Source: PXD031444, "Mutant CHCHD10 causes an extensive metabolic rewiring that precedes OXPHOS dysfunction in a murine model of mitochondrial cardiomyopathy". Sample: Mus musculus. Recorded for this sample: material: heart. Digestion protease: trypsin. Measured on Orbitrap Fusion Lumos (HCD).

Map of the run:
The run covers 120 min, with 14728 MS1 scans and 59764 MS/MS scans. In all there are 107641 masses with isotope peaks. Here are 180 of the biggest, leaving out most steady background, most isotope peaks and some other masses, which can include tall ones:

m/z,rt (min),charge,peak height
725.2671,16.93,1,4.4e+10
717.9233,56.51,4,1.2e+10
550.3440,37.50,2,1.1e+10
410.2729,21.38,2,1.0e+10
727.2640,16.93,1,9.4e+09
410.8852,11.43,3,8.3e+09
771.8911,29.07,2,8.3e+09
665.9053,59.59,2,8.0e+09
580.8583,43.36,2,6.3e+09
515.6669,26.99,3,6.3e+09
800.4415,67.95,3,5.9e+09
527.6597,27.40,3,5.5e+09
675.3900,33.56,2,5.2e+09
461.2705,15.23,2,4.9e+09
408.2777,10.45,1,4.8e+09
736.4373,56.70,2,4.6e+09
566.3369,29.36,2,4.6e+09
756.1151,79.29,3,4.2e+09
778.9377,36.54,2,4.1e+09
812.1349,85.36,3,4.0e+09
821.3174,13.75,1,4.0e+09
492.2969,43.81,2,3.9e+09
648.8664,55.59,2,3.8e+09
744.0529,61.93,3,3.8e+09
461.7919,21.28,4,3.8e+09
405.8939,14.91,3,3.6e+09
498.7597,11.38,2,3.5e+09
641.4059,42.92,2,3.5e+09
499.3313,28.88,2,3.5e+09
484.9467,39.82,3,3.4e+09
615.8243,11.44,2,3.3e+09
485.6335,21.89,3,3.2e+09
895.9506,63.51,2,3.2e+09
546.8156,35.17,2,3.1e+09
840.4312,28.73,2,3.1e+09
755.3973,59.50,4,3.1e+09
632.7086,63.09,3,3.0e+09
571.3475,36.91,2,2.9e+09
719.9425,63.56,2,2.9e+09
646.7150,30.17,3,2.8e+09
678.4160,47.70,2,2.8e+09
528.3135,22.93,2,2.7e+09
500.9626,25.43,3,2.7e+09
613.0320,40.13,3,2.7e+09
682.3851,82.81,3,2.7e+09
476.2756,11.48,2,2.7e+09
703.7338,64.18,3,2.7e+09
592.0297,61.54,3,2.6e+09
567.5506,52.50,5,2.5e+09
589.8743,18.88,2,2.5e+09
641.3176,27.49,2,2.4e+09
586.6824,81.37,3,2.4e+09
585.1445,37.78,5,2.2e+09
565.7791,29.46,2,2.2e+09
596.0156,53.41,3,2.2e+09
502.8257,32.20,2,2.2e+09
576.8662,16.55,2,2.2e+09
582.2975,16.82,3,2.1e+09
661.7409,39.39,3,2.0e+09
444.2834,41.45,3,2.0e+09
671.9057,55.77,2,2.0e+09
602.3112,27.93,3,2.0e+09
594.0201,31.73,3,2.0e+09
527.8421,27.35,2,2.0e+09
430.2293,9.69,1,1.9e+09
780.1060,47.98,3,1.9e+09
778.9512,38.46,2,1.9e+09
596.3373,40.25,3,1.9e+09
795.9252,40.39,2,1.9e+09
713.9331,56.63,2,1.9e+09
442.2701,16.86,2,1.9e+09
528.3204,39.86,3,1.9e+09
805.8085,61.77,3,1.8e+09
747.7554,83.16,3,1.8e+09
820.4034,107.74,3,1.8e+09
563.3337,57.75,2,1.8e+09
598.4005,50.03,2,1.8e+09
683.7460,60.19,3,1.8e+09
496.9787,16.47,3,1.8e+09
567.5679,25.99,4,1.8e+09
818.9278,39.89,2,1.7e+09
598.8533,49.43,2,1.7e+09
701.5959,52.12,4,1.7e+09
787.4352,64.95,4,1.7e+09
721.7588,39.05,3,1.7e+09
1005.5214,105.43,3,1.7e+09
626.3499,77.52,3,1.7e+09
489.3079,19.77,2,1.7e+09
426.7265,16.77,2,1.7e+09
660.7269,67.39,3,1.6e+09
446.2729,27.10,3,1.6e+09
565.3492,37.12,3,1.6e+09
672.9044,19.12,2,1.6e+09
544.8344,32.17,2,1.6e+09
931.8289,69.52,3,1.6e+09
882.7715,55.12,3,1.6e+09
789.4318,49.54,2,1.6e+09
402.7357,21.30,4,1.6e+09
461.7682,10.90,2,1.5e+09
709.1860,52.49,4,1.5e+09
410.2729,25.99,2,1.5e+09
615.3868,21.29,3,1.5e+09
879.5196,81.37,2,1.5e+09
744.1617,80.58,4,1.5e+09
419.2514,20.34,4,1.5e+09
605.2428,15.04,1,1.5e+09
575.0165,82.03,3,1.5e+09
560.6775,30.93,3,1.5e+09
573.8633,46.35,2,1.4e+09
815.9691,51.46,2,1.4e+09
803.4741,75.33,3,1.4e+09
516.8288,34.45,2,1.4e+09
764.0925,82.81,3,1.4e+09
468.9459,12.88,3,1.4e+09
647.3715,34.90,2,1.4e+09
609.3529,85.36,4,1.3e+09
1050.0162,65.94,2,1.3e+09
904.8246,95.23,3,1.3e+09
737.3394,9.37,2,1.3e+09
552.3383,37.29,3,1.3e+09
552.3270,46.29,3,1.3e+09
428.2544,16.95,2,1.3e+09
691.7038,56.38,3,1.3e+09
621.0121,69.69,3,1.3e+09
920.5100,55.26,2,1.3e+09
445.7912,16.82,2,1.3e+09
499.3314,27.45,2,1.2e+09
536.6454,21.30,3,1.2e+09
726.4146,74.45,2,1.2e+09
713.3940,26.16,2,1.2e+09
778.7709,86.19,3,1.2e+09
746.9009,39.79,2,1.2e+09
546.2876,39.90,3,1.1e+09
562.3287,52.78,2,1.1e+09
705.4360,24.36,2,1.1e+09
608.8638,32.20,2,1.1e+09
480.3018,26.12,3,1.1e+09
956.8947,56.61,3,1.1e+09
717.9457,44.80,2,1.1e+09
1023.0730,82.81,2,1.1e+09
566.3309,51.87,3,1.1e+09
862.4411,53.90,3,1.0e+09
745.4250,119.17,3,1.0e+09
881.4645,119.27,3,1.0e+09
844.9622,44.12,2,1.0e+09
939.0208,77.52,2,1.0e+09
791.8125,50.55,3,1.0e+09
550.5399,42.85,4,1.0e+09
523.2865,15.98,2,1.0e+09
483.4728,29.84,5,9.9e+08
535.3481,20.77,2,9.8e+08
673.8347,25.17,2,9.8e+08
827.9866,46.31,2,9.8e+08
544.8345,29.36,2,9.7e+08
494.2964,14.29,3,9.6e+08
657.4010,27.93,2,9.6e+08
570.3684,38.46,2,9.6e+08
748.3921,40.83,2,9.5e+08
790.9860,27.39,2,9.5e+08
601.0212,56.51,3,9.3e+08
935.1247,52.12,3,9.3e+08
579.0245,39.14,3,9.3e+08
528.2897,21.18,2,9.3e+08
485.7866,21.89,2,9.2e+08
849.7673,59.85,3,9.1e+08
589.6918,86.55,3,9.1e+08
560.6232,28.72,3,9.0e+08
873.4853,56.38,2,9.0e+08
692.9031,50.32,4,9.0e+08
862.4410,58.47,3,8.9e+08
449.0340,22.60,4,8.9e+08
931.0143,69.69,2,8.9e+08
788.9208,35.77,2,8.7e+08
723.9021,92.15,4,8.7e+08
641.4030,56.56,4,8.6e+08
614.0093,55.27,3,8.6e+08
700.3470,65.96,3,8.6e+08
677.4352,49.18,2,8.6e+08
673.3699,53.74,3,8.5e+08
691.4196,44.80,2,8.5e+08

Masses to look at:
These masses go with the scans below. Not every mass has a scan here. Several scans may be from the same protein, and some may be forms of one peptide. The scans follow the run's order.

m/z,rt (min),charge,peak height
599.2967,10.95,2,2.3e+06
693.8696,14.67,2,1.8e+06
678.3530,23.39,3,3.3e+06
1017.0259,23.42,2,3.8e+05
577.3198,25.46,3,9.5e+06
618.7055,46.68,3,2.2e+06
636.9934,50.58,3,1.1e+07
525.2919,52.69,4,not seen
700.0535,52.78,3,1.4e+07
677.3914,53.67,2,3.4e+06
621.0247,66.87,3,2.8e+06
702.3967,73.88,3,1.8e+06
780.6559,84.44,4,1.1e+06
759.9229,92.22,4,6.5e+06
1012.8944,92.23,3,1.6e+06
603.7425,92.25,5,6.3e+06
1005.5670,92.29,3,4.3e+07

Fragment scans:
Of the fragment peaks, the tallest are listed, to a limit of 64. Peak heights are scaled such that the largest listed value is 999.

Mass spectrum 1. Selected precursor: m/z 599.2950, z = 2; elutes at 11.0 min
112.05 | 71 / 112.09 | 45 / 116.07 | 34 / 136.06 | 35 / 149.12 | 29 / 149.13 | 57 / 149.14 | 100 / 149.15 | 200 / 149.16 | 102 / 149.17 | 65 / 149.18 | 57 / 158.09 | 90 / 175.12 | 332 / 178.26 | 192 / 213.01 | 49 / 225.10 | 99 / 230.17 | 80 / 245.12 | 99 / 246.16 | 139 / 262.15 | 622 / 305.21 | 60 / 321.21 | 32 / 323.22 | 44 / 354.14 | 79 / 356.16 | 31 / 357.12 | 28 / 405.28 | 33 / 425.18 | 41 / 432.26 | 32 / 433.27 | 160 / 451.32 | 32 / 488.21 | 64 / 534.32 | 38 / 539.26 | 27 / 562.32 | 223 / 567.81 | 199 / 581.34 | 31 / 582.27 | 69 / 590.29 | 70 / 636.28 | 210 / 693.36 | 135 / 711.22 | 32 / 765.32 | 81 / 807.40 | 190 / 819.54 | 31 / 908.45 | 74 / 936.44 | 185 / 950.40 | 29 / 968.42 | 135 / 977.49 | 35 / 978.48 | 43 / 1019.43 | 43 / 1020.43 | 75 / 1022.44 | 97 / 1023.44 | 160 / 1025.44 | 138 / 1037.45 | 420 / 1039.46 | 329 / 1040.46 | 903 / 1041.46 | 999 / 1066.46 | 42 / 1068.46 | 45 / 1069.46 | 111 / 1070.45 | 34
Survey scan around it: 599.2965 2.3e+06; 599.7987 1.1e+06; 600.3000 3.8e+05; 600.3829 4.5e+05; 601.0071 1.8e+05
Peptide call: [+304.2071]-QEMNESR, very strong
Source protein: Peripherin (Prph, P15331)
Explained peaks:
imm(R-NH3)	112.09
y1-NH3	158.09
y1	175.12
y2-NH3	245.12
y2	262.15
tag ion	305.21
a1	405.28
b1	433.27
y4-NH3	488.21
a2	534.32
b2	562.32
precursor-H2O++	590.29
y5	636.28
b3	693.36
y6	765.32
b4	807.40
a5	908.45
b5	936.44

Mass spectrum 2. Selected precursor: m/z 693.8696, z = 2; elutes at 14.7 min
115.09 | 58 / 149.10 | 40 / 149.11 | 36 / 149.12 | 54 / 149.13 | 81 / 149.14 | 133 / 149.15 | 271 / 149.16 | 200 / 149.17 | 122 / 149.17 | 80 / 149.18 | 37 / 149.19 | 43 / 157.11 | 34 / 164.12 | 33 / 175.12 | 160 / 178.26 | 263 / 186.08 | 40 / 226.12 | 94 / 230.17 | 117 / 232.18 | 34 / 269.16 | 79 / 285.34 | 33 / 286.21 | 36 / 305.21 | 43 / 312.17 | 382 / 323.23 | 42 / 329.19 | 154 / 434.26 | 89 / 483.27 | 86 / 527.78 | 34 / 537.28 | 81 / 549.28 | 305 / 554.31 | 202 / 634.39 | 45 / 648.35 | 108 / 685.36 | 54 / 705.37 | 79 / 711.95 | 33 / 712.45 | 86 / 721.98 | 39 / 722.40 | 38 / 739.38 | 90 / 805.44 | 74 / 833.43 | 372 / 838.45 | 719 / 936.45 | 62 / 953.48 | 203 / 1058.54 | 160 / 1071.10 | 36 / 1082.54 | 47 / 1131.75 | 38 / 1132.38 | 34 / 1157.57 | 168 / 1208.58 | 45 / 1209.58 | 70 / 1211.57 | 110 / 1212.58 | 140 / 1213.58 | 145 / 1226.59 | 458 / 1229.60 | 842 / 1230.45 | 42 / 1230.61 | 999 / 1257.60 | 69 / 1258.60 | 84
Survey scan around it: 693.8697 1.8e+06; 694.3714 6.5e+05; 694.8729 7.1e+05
Peptide call: [+304.2071]-EDVGQPQPGR, very strong
Source protein: Transgelin-2 (Tagln2, Q9WVA4)
Explained peaks:
y1-H2O	157.11
y1	175.12
tag ion	305.21
y3-NH3	312.17
y3	329.19
b1	434.26
y5-NH3	537.28
b2	549.28
y5	554.31
b3	648.35
precursor-NH3++	685.36
b4	705.37
y7	739.38
a5	805.44
b5	833.43
y8	838.45
y9-NH3	936.45
y9	953.48
b7	1058.54

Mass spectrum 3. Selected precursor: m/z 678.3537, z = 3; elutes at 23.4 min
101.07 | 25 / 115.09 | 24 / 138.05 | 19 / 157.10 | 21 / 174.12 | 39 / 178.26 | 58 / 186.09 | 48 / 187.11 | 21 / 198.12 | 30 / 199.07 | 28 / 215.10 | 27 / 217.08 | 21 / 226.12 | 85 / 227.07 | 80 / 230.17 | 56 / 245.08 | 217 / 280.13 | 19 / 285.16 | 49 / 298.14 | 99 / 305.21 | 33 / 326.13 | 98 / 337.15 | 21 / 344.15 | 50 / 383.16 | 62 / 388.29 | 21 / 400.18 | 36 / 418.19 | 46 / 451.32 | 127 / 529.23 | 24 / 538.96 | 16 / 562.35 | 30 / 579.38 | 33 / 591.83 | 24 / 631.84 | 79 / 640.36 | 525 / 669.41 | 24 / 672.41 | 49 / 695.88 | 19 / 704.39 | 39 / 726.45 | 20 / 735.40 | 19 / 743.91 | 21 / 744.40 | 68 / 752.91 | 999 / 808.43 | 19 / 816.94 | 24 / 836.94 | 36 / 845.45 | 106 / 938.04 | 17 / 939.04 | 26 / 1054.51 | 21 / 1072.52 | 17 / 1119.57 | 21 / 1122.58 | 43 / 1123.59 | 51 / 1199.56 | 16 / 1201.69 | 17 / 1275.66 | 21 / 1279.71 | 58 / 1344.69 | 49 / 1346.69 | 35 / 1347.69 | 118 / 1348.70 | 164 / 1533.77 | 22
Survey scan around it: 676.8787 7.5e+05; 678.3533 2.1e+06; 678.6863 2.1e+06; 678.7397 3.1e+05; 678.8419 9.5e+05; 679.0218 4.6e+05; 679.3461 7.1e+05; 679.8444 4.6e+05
Peptide call: EDVGQPQPGRENFQK[+304.2071], very strong
Source protein: Transgelin-2 (Tagln2, Q9WVA4)
Explained peaks:
imm(Q)	101.07
internal VG	157.10
internal GQ	186.09
internal DV-CO	187.11
internal QP-CO	198.12
internal DV	215.10
a2	217.08
internal QP	226.12
b2-H2O	227.07
b2	245.08
internal VGQ	285.16
tag ion	305.21
b3-H2O	326.13
b3	344.15
b4-H2O	383.16
internal DVGQ	400.18
y1	451.32
b5	529.23
y2-NH3	562.35
y2	579.38
y7++	591.83
y8-NH3++	631.84
y8++	640.36
y9-NH3++	695.88
y9++	704.39
y3	726.45
y10-H2O++	743.91
y10-NH3++	744.40
y10++	752.91
y11-NH3++	808.43
y11++	816.94
y12-NH3++	836.94
y12++	845.45
y8	1279.71

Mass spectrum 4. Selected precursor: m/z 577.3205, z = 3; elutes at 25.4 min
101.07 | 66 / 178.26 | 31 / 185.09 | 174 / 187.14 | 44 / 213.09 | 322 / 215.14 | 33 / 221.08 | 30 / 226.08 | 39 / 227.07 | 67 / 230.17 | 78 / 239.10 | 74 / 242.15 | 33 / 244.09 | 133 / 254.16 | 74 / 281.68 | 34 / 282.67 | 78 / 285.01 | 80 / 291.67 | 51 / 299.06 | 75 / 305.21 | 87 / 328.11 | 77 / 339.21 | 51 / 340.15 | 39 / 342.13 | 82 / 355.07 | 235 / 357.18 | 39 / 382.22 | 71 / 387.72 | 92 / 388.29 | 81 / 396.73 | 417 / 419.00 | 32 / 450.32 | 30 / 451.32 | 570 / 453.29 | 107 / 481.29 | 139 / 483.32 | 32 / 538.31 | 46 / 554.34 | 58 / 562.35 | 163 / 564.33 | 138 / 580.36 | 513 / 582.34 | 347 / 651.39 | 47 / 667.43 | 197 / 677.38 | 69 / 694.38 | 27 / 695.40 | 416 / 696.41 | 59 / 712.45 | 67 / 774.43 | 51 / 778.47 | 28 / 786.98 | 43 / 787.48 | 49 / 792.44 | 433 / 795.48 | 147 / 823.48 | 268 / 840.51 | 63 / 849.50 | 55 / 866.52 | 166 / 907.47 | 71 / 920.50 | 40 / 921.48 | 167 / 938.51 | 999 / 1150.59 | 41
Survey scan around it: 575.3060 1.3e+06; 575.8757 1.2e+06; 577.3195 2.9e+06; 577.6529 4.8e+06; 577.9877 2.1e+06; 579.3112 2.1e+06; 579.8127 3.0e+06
Peptide call: RPQVTLQDPDEK[+304.2071], very strong
Source protein: NADH-cytochrome b5 reductase 1 (Cyb5r1, Q9DB73)
Explained peaks:
imm(Q)	101.07
internal DP-CO	185.09
internal TL-CO	187.14
internal DP	213.09
internal TL	215.14
internal LQ	242.15
internal QD	244.09
b2	254.16
y2-H2O++	281.68
b5-H2O++	282.67
b5++	291.67
tag ion	305.21
internal DPD	328.11
b6-H2O++	339.21
internal PDE	342.13
internal LQD	357.18
b3	382.22
y4-H2O++	387.72
y4++	396.73
y1	451.32
a4	453.29
b4	481.29
a5	554.34
y2-H2O	562.35
b5-H2O	564.33
y2	580.36
b5	582.34
y3-H2O	677.38
y3	695.40
y4-H2O	774.43
y4	792.44
a7	795.48
b7	823.48
y5	907.47
b8-H2O	920.50
b8-NH3	921.48
b8	938.51
b10	1150.59

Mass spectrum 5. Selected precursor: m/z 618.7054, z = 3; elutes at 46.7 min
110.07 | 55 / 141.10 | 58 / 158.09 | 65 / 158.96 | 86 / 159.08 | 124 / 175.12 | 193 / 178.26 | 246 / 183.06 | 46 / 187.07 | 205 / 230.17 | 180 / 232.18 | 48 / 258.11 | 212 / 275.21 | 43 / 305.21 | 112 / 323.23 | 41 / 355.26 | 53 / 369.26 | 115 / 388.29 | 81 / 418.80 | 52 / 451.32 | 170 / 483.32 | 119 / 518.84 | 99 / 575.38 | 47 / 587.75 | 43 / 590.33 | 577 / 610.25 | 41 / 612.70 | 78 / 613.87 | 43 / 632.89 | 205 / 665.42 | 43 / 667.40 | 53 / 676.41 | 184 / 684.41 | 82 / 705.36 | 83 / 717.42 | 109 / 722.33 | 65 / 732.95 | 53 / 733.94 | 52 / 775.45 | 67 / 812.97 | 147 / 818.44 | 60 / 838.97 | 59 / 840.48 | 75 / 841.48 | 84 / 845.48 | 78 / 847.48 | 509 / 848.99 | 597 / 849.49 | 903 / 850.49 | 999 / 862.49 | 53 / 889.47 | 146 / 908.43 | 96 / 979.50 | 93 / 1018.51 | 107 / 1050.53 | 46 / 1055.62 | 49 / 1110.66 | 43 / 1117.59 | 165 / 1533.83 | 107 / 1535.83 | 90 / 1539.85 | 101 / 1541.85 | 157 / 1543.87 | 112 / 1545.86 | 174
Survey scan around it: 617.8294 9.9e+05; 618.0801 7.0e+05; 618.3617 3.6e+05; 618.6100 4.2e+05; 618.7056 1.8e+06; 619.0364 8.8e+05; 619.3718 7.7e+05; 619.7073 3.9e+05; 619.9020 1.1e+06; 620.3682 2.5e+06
Peptide call: [+304.2071]-K[+304.2071]VEALDSLQSR, very strong
Source protein: Mitofusin-2 (Mfn2, Q80U63)
Explained peaks:
y1-NH3	158.09
y1	175.12
tag ion	305.21
b1++	369.26
b2++	418.80
b3++	483.32
b4++	518.84
b5++	575.38
y5	590.33
precursor-H2O+++	612.70
b6++	632.89
b7-H2O++	667.40
b7++	676.41
y6	705.36
b8++	732.95
y7	818.44
y8	889.47
y9	1018.51
y10	1117.59

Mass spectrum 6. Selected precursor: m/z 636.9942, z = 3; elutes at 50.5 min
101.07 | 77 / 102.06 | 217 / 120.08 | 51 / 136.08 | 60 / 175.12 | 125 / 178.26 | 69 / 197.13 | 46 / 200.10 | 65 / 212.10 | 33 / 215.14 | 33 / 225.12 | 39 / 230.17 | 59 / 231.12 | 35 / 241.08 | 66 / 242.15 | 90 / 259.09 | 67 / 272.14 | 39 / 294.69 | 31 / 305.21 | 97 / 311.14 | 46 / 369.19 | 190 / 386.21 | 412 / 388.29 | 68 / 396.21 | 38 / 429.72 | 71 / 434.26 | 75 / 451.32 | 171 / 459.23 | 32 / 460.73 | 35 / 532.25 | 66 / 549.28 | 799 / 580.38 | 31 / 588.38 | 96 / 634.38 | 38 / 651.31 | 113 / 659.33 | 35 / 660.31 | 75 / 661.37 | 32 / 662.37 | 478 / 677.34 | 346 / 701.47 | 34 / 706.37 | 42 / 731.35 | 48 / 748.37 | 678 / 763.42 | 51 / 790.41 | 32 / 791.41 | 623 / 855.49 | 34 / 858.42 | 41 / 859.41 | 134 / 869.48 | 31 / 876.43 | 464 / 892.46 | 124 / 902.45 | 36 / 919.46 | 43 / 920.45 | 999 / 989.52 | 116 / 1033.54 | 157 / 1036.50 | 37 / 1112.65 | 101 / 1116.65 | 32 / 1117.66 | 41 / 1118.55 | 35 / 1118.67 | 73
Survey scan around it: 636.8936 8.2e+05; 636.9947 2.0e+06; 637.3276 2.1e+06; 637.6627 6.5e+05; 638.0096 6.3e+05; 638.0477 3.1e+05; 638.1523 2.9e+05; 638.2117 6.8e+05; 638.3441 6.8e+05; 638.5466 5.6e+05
Peptide call: [+304.2071]-EDLEELQAQYPNR, very strong
Source protein: NADH-cytochrome b5 reductase 1 (Cyb5r1, Q9DB73)
Explained peaks:
imm(Q)	101.07
imm(E)	102.06
imm(Y)	136.08
y1	175.12
internal QA	200.10
internal PN	212.10
internal EE-H2O	241.08
internal LQ	242.15
internal EE	259.09
y2-NH3	272.14
tag ion	305.21
y3-NH3	369.19
y3	386.21
b1	434.26
y4-NH3	532.25
b2	549.28
a3	634.38
y5-NH3	660.31
b3	662.37
y5	677.34
y6-NH3	731.35
y6	748.37
a4	763.42
b4	791.41
y7-NH3	859.41
y7	876.43
a5	892.46
b5-H2O	902.45
b5	920.45
y8	989.52
b6	1033.54
y9	1118.55

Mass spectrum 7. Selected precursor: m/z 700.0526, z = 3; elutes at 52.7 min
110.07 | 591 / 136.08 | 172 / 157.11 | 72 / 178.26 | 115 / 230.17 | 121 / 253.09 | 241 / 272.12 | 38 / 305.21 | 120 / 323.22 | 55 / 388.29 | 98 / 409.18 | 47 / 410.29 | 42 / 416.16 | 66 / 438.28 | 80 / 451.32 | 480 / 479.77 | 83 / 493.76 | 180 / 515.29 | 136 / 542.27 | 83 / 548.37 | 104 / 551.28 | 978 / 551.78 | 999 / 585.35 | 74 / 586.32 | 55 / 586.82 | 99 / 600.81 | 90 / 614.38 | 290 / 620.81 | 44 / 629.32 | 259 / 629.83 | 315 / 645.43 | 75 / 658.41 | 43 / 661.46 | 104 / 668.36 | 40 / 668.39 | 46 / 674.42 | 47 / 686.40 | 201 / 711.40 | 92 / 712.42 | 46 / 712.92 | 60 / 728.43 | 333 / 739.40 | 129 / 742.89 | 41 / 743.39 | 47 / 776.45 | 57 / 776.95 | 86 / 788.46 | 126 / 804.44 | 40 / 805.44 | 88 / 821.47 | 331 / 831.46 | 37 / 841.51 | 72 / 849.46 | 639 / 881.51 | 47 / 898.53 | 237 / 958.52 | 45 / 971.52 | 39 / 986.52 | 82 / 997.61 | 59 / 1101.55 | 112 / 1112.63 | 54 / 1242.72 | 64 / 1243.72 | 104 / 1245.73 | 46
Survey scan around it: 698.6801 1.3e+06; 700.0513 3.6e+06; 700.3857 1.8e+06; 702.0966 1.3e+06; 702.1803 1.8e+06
Peptide call: RPAIFTYHDVGLNYK[+304.2071], very strong
Source protein: Protein NDRG2 (Ndrg2, Q9QYG0)
Explained peaks:
imm(H)	110.07
imm(Y)	136.08
internal HD	253.09
internal DVG	272.12
tag ion	305.21
internal HDVG	409.18
a4	410.29
internal YHD	416.16
b4	438.28
y1	451.32
b8++	493.76
b9-H2O++	542.27
b9++	551.28
b9++ isotope	551.78
b5	585.35
b10++	600.81
y2	614.38
b11-NH3++	620.81
b11++	629.32
b11++ isotope	629.83
a6	658.41
b6-H2O	668.39
b6	686.40
y3-NH3	711.40
y3	728.43
b13++	742.89
b13++ isotope	743.39
a7	821.47
b7-H2O	831.46
y4	841.51
b7	849.46
y5-NH3	881.51
y5	898.53
a8	958.52
y14++	971.52
b8	986.52
y6	997.61
b9	1101.55
y7	1112.63

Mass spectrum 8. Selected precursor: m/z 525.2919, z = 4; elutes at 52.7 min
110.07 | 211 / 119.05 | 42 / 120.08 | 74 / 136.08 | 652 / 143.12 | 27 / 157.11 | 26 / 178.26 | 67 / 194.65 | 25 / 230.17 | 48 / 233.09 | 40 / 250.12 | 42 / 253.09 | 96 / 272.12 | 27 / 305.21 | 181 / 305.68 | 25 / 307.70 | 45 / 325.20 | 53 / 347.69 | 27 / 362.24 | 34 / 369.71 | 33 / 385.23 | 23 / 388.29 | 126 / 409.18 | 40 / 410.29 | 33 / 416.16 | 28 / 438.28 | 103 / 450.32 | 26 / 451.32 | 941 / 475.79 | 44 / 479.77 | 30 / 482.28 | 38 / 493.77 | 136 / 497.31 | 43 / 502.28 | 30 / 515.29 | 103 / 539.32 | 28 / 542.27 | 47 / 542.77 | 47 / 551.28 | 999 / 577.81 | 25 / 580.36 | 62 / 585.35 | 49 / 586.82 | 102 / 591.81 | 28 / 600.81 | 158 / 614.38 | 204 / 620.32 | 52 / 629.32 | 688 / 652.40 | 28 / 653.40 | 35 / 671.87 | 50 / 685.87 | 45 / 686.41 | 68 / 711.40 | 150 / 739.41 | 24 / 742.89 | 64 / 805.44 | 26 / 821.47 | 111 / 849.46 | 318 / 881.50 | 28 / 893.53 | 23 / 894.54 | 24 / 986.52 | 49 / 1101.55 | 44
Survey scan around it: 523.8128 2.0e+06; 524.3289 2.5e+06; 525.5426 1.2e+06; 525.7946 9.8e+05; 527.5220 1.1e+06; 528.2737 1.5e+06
The same neutral mass as scan 7, at another charge and at about the same time. Recurring here: that scan's b8++, b9, b9++, b10++, b11++, b13++, y1 and y2.
Peptide call: RPAIFTYHDVGLNYK[+304.2071], very strong
Source protein: Protein NDRG2 (Ndrg2, Q9QYG0)
Explained peaks:
imm(H)	110.07
imm(F)	120.08
imm(Y)	136.08
internal HD	253.09
internal DVG	272.12
tag ion	305.21
y2++	307.70
b3	325.20
internal HDVG	409.18
a4	410.29
internal YHD	416.16
b4	438.28
y1	451.32
b8++	493.77
b9-H2O++	542.27
b9-NH3++	542.77
b9++	551.28
b5	585.35
b10-H2O++	591.81
b10++	600.81
y2	614.38
b11-H2O++	620.32
b11++	629.32
b12++	685.87
y3-NH3	711.40
b13++	742.89
a7	821.47
b7	849.46
b8	986.52
b9	1101.55

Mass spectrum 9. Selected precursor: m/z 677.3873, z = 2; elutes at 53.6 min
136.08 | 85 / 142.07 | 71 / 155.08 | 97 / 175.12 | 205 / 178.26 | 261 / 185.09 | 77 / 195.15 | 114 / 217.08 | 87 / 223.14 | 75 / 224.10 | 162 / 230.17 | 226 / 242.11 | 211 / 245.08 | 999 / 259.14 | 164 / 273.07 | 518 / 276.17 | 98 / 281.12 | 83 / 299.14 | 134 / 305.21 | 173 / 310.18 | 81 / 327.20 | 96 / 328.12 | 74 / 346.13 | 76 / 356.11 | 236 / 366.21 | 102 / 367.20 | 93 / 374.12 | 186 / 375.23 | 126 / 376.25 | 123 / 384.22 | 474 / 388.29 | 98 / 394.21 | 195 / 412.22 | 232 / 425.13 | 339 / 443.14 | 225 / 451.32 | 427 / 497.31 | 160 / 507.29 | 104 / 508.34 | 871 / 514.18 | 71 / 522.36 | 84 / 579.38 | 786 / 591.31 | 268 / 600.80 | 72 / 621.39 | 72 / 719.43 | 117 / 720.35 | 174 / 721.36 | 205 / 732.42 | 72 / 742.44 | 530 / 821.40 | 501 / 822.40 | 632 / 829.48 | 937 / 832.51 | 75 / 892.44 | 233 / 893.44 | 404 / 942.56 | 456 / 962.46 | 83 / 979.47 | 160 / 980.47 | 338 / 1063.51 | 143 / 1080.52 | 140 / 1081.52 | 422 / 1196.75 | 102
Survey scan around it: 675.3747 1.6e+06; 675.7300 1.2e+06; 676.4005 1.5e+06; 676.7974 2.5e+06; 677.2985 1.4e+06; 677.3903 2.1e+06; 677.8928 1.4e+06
Peptide call: GPSGLLSYAGK[+304.2071], very strong
Source protein: NADH-cytochrome b5 reductase 1 (Cyb5r1, Q9DB73)
Explained peaks:
imm(Y)	136.08
b2	155.08
b3-H2O	224.10
b3	242.11
b4-H2O	281.12
b4	299.14
tag ion	305.21
a5	384.22
b5-H2O	394.21
b5	412.22
y1	451.32
b6-H2O	507.29
y2	508.34
y3	579.38
y4	742.44
y5	829.48
y6	942.56

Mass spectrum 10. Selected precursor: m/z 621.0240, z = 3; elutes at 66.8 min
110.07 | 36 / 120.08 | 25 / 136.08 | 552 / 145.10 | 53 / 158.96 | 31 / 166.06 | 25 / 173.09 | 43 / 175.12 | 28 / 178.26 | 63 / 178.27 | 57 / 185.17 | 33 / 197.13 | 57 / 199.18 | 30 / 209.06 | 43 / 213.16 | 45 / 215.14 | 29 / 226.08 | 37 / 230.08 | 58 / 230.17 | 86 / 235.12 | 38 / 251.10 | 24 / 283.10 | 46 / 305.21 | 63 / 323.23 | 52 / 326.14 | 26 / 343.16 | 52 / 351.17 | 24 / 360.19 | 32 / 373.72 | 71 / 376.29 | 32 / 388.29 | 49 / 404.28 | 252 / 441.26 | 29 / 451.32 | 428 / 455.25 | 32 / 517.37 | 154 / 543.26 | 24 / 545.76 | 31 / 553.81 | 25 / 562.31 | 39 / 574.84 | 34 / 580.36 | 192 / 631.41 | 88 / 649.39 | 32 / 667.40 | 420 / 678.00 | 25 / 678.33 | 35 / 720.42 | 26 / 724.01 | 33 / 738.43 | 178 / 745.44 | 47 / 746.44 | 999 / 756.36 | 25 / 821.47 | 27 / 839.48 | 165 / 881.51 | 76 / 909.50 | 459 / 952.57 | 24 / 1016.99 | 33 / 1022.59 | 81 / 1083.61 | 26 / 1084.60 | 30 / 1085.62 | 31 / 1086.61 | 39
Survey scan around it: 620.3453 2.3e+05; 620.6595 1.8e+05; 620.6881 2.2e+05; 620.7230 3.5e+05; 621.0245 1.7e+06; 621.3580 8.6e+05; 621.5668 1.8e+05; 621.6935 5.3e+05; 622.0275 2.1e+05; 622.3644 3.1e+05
Peptide call: [+304.2071]-VINDYLTASEK[+304.2071], very strong
Source protein: Biogenesis of lysosome-related organelles complex 1 subunit 5 (Bloc1s5, Q8R015)
Explained peaks:
imm(Y)	136.08
internal TA-CO	145.10
internal TA	173.09
internal LT-H2O	197.13
internal LT	215.14
internal ND	230.08
tag ion	305.21
internal IND	343.16
a1	376.29
b1	404.28
y1	451.32
b2	517.37
y2	580.36
b3	631.41
y3-H2O	649.39
y3	667.40
y4-H2O	720.42
y4	738.43
b4	746.44
y5-H2O	821.47
y5	839.48
a5	881.51
b5	909.50
y6	952.57
b6	1022.59

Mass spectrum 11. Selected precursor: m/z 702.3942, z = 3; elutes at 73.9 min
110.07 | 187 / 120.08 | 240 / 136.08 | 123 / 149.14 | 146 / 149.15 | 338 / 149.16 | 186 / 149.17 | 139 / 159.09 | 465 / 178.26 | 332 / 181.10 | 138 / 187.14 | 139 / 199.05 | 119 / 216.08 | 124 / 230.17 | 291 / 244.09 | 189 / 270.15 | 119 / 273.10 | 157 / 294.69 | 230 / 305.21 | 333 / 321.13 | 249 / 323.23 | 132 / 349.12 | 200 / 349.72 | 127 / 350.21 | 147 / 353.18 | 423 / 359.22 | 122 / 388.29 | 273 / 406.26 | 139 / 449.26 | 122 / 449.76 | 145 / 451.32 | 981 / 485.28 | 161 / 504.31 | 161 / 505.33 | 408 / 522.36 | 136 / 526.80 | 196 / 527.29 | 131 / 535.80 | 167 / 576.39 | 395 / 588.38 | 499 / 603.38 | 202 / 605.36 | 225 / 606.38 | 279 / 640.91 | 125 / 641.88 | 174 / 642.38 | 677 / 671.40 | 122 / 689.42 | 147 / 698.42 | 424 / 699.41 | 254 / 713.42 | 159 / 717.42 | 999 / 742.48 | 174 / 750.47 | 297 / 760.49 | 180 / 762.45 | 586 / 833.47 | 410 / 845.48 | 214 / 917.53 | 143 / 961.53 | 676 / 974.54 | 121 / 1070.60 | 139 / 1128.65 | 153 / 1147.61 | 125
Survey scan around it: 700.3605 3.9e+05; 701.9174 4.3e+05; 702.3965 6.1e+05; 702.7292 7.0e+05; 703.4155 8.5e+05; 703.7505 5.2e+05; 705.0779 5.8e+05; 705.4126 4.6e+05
Peptide call: [+304.2071]-AQTLDQWLEQHK[+304.2071], strong
Source protein: NmrA-like family domain-containing protein 1 (Nmral1, Q8K2T1)
Explained peaks:
imm(H)	110.07
imm(W)	159.09
y2++	294.69
tag ion	305.21
y3-NH3++	350.21
y1	451.32
b2	504.31
y2	588.38
b3	605.36
y3-NH3	699.41
b5	833.47
y4	845.48
b6	961.53
b7	1147.61

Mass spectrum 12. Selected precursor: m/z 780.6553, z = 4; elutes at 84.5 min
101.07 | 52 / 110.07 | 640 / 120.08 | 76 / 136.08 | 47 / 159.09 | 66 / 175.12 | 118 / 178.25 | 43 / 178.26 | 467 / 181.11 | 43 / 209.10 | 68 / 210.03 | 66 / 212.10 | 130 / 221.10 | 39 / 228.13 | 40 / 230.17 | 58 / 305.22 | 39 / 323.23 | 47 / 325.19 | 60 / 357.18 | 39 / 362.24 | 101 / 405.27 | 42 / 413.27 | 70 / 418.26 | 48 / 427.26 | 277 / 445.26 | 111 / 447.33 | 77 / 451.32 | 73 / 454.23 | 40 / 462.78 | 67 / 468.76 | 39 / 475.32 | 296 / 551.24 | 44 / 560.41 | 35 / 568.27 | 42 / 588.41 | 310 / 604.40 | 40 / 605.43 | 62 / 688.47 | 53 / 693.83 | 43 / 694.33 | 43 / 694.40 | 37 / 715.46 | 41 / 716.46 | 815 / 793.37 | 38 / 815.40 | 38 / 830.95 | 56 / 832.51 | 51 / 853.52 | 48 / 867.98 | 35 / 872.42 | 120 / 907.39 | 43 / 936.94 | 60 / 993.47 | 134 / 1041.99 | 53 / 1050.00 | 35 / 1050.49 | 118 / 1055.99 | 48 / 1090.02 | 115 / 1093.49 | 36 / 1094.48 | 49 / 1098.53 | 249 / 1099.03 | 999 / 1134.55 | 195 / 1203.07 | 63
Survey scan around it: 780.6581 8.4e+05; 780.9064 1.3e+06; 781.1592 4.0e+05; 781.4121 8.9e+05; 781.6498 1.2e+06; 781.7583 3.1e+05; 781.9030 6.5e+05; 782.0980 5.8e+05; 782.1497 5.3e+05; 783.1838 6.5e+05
Peptide call: [+304.2071]-GIIQHAPNLENIELYWNSYN[+0.9840]NRR, moderate; [+304.2071]-GIIQHAPNLENIELYWN[+0.9840]SYNNRR, very weak; [+304.2071]-GIIQHAPNLENIELYWNSYNN[+0.9840]RR, very weak
The site of the modification is ambiguous.
Source protein: Protein NDRG2 (Ndrg2, Q9QYG0)
Explained peaks (first sequence):
imm(Q)	101.07
imm(H)	110.07
imm(Y)	136.08
imm(W)	159.09
y1	175.12
internal HA-CO	181.11
internal HA	209.10
internal PN	212.10
internal NL	228.13
tag ion	305.22
internal PNL	325.19
internal NLE	357.18
b1	362.24
b5-H2O++	418.26
b5++	427.26
y3	445.26
a2	447.33
internal PNLE	454.23
b6++	462.78
b2	475.32
a3	560.41
internal PNLEN	568.27
b3	588.41
a4	688.47
y10++	693.83
y10++ isotope	694.33
b4	716.46
b5	853.52
y7-NH3	907.39
y16++	1050.00
y17-NH3++	1090.02
y8-NH3	1093.49
y8-NH3 isotope	1094.48
y17++	1098.53

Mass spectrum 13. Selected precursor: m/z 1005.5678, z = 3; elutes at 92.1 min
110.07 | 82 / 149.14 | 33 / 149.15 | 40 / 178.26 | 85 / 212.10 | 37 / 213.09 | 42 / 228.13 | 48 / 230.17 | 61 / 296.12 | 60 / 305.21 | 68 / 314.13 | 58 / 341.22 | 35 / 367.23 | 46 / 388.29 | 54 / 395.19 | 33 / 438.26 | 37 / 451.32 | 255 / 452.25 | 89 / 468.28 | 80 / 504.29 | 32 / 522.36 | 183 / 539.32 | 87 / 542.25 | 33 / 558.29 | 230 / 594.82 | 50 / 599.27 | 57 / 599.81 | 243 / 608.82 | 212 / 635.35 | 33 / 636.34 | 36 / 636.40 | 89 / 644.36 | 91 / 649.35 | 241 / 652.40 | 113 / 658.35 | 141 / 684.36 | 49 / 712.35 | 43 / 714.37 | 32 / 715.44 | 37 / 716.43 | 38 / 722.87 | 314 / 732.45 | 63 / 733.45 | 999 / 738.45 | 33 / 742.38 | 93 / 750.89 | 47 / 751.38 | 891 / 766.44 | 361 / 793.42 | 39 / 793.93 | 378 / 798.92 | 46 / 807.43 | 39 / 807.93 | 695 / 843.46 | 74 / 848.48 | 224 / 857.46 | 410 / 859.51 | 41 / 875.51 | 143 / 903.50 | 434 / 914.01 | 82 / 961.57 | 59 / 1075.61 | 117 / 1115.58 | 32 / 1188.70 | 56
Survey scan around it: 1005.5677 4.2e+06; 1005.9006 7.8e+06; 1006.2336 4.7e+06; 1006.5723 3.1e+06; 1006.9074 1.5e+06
Peptide call: [+304.2071]-YALNHPDTVEGLVLINIDPNAK[+304.2071], very strong
Source protein: Protein NDRG2 (Ndrg2, Q9QYG0)
Explained peaks:
imm(H)	110.07
internal PN	212.10
internal PD	213.09
internal LN	228.13
internal PDT-H2O	296.12
tag ion	305.21
internal PDT	314.13
internal LIN	341.22
y4++	367.23
y1	451.32
b5++	452.25
b1	468.28
y2	522.36
b2	539.32
internal PDTVE	542.25
b7++	558.29
internal PDTVEG	599.27
b8-H2O++	599.81
b8++	608.82
y3	636.40
b9-H2O++	649.35
b3	652.40
b9++	658.35
b10-NH3++	714.37
y4-H2O	715.44
y4-NH3	716.43
b10++	722.87
y4	733.45
a4	738.45
b11-H2O++	742.38
b11++	751.38
b4	766.44
b12-H2O++	798.92
b12++	807.93
y5	848.48
b13++	857.46
a5	875.51
b5	903.50
b14++	914.01
y6	961.57
y7	1075.61
b7	1115.58
y8	1188.70

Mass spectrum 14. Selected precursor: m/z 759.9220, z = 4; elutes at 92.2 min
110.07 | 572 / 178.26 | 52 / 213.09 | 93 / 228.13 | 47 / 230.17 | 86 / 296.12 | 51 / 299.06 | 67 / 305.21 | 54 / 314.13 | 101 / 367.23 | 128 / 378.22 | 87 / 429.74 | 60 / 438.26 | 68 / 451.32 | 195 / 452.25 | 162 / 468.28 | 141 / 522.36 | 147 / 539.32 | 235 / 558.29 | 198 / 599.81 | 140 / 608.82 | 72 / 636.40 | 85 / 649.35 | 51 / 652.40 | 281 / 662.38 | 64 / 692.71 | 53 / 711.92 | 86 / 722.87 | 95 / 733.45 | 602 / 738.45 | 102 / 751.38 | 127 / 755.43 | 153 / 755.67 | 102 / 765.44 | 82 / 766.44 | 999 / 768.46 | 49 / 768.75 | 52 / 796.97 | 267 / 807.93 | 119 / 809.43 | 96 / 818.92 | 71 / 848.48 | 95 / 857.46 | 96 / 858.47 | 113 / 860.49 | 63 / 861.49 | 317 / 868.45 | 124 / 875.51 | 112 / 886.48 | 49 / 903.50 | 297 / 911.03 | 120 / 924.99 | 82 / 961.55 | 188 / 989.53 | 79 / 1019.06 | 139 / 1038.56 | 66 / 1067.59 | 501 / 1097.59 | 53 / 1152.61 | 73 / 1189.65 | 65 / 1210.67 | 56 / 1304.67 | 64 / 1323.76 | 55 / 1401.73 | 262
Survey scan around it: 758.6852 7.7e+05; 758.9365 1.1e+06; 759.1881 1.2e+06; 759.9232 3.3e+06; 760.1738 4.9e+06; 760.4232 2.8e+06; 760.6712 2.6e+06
Peptide call: no reliable match

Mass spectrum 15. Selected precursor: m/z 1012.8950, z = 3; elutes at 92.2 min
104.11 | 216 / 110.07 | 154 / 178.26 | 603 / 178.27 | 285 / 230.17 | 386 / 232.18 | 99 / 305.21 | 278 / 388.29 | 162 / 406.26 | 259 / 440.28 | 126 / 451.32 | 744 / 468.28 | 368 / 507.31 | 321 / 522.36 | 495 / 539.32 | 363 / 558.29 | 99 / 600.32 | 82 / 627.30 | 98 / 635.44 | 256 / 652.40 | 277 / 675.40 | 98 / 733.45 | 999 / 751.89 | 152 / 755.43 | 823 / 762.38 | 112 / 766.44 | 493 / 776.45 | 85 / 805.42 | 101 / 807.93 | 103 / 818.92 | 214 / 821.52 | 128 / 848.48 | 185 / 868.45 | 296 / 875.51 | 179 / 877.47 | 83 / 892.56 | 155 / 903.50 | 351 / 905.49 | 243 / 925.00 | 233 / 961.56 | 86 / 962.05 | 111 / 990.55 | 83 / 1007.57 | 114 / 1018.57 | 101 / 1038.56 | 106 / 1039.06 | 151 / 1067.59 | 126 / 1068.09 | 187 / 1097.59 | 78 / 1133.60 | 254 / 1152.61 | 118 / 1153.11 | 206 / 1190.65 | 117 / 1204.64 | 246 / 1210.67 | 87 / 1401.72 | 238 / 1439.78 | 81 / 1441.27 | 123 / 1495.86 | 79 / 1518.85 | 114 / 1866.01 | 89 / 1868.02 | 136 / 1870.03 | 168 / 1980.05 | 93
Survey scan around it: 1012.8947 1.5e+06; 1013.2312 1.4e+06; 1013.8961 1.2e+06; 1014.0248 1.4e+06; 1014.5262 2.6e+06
Relative to scan 13, this peptide measures about 21.98 Da heavier. Recurring here: that scan's b4, b5, b7++, y1, y2, y4, y5 and y6. Moved by the same mass, divided by the ion's charge: scan 13's b11++ to 762.38, b12++ to 818.92, b13++ to 868.45, b14++ to 925.00.
Peptide call: [+304.2071]-YALNHPDTVEGLVLINIDPNAK[+304.2071] plus a sodium ion in place of a proton (+21.982 Da), site not determined, strong
Source protein: Protein NDRG2 (Ndrg2, Q9QYG0)
Explained peaks:
imm(H)	110.07
tag ion	305.21
a1	440.28
y1	451.32
b1	468.28
y2	522.36
b2	539.32
b7++	558.29
b3	652.40
y4	733.45
b11++	762.38
b4	766.44
b12++	818.92
y5	848.48
b13++	868.45
a5	875.51
b5	903.50
b14++	925.00
y6	961.56
b16++	1038.56
b16++ isotope	1039.06
y17++	1067.59
y17++ isotope	1068.09
b18++	1152.61
b18++ isotope	1153.11

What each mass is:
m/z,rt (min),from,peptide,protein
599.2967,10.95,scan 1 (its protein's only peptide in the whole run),[+304.2071]-QEMNESR,Prph (rests on one peptide)
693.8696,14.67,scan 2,[+304.2071]-EDVGQPQPGR,Tagln2
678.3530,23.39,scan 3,EDVGQPQPGRENFQK[+304.2071],Tagln2
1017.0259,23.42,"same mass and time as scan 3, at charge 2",EDVGQPQPGRENFQK[+304.2071],Tagln2
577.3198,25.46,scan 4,RPQVTLQDPDEK[+304.2071],Cyb5r1
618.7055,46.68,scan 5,[+304.2071]-K[+304.2071]VEALDSLQSR,Mfn2
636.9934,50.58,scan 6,[+304.2071]-EDLEELQAQYPNR,Cyb5r1
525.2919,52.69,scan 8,RPAIFTYHDVGLNYK[+304.2071],Ndrg2
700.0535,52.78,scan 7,RPAIFTYHDVGLNYK[+304.2071],Ndrg2
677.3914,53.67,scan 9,GPSGLLSYAGK[+304.2071],Cyb5r1
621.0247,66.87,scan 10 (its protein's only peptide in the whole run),[+304.2071]-VINDYLTASEK[+304.2071],Bloc1s5 (rests on one peptide)
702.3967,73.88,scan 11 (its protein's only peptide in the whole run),[+304.2071]-AQTLDQWLEQHK[+304.2071],Nmral1 (rests on one peptide)
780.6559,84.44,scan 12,[+304.2071]-GIIQHAPNLENIELYWNSYN[+0.9840]NRR (site uncertain),Ndrg2
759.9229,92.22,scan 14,unknown,-
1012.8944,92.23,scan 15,"[+304.2071]-YALNHPDTVEGLVLINIDPNAK[+304.2071], carrying a sodium ion in place of a proton (+21.982 Da) at an undetermined site",Ndrg2
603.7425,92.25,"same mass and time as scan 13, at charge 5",[+304.2071]-YALNHPDTVEGLVLINIDPNAK[+304.2071],Ndrg2
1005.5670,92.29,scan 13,[+304.2071]-YALNHPDTVEGLVLINIDPNAK[+304.2071],Ndrg2

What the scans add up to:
- Scans 2 and 3: 2 peptides of Transgelin-2 (Tagln2, Q9WVA4). These scans cover residues 40-54 of its 199 residues.
- Scans 4, 6 and 9: 3 peptides of NADH-cytochrome b5 reductase 1 (Cyb5r1, Q9DB73). These scans cover residues 35-46, 148-158 and 224-236 of its 305 residues.
- Scans 7, 8, 12, 13 and 15: 3 peptides of Protein NDRG2 (Ndrg2, Q9QYG0). These scans cover residues 62-76, 155-176 and 219-241 of its 371 residues.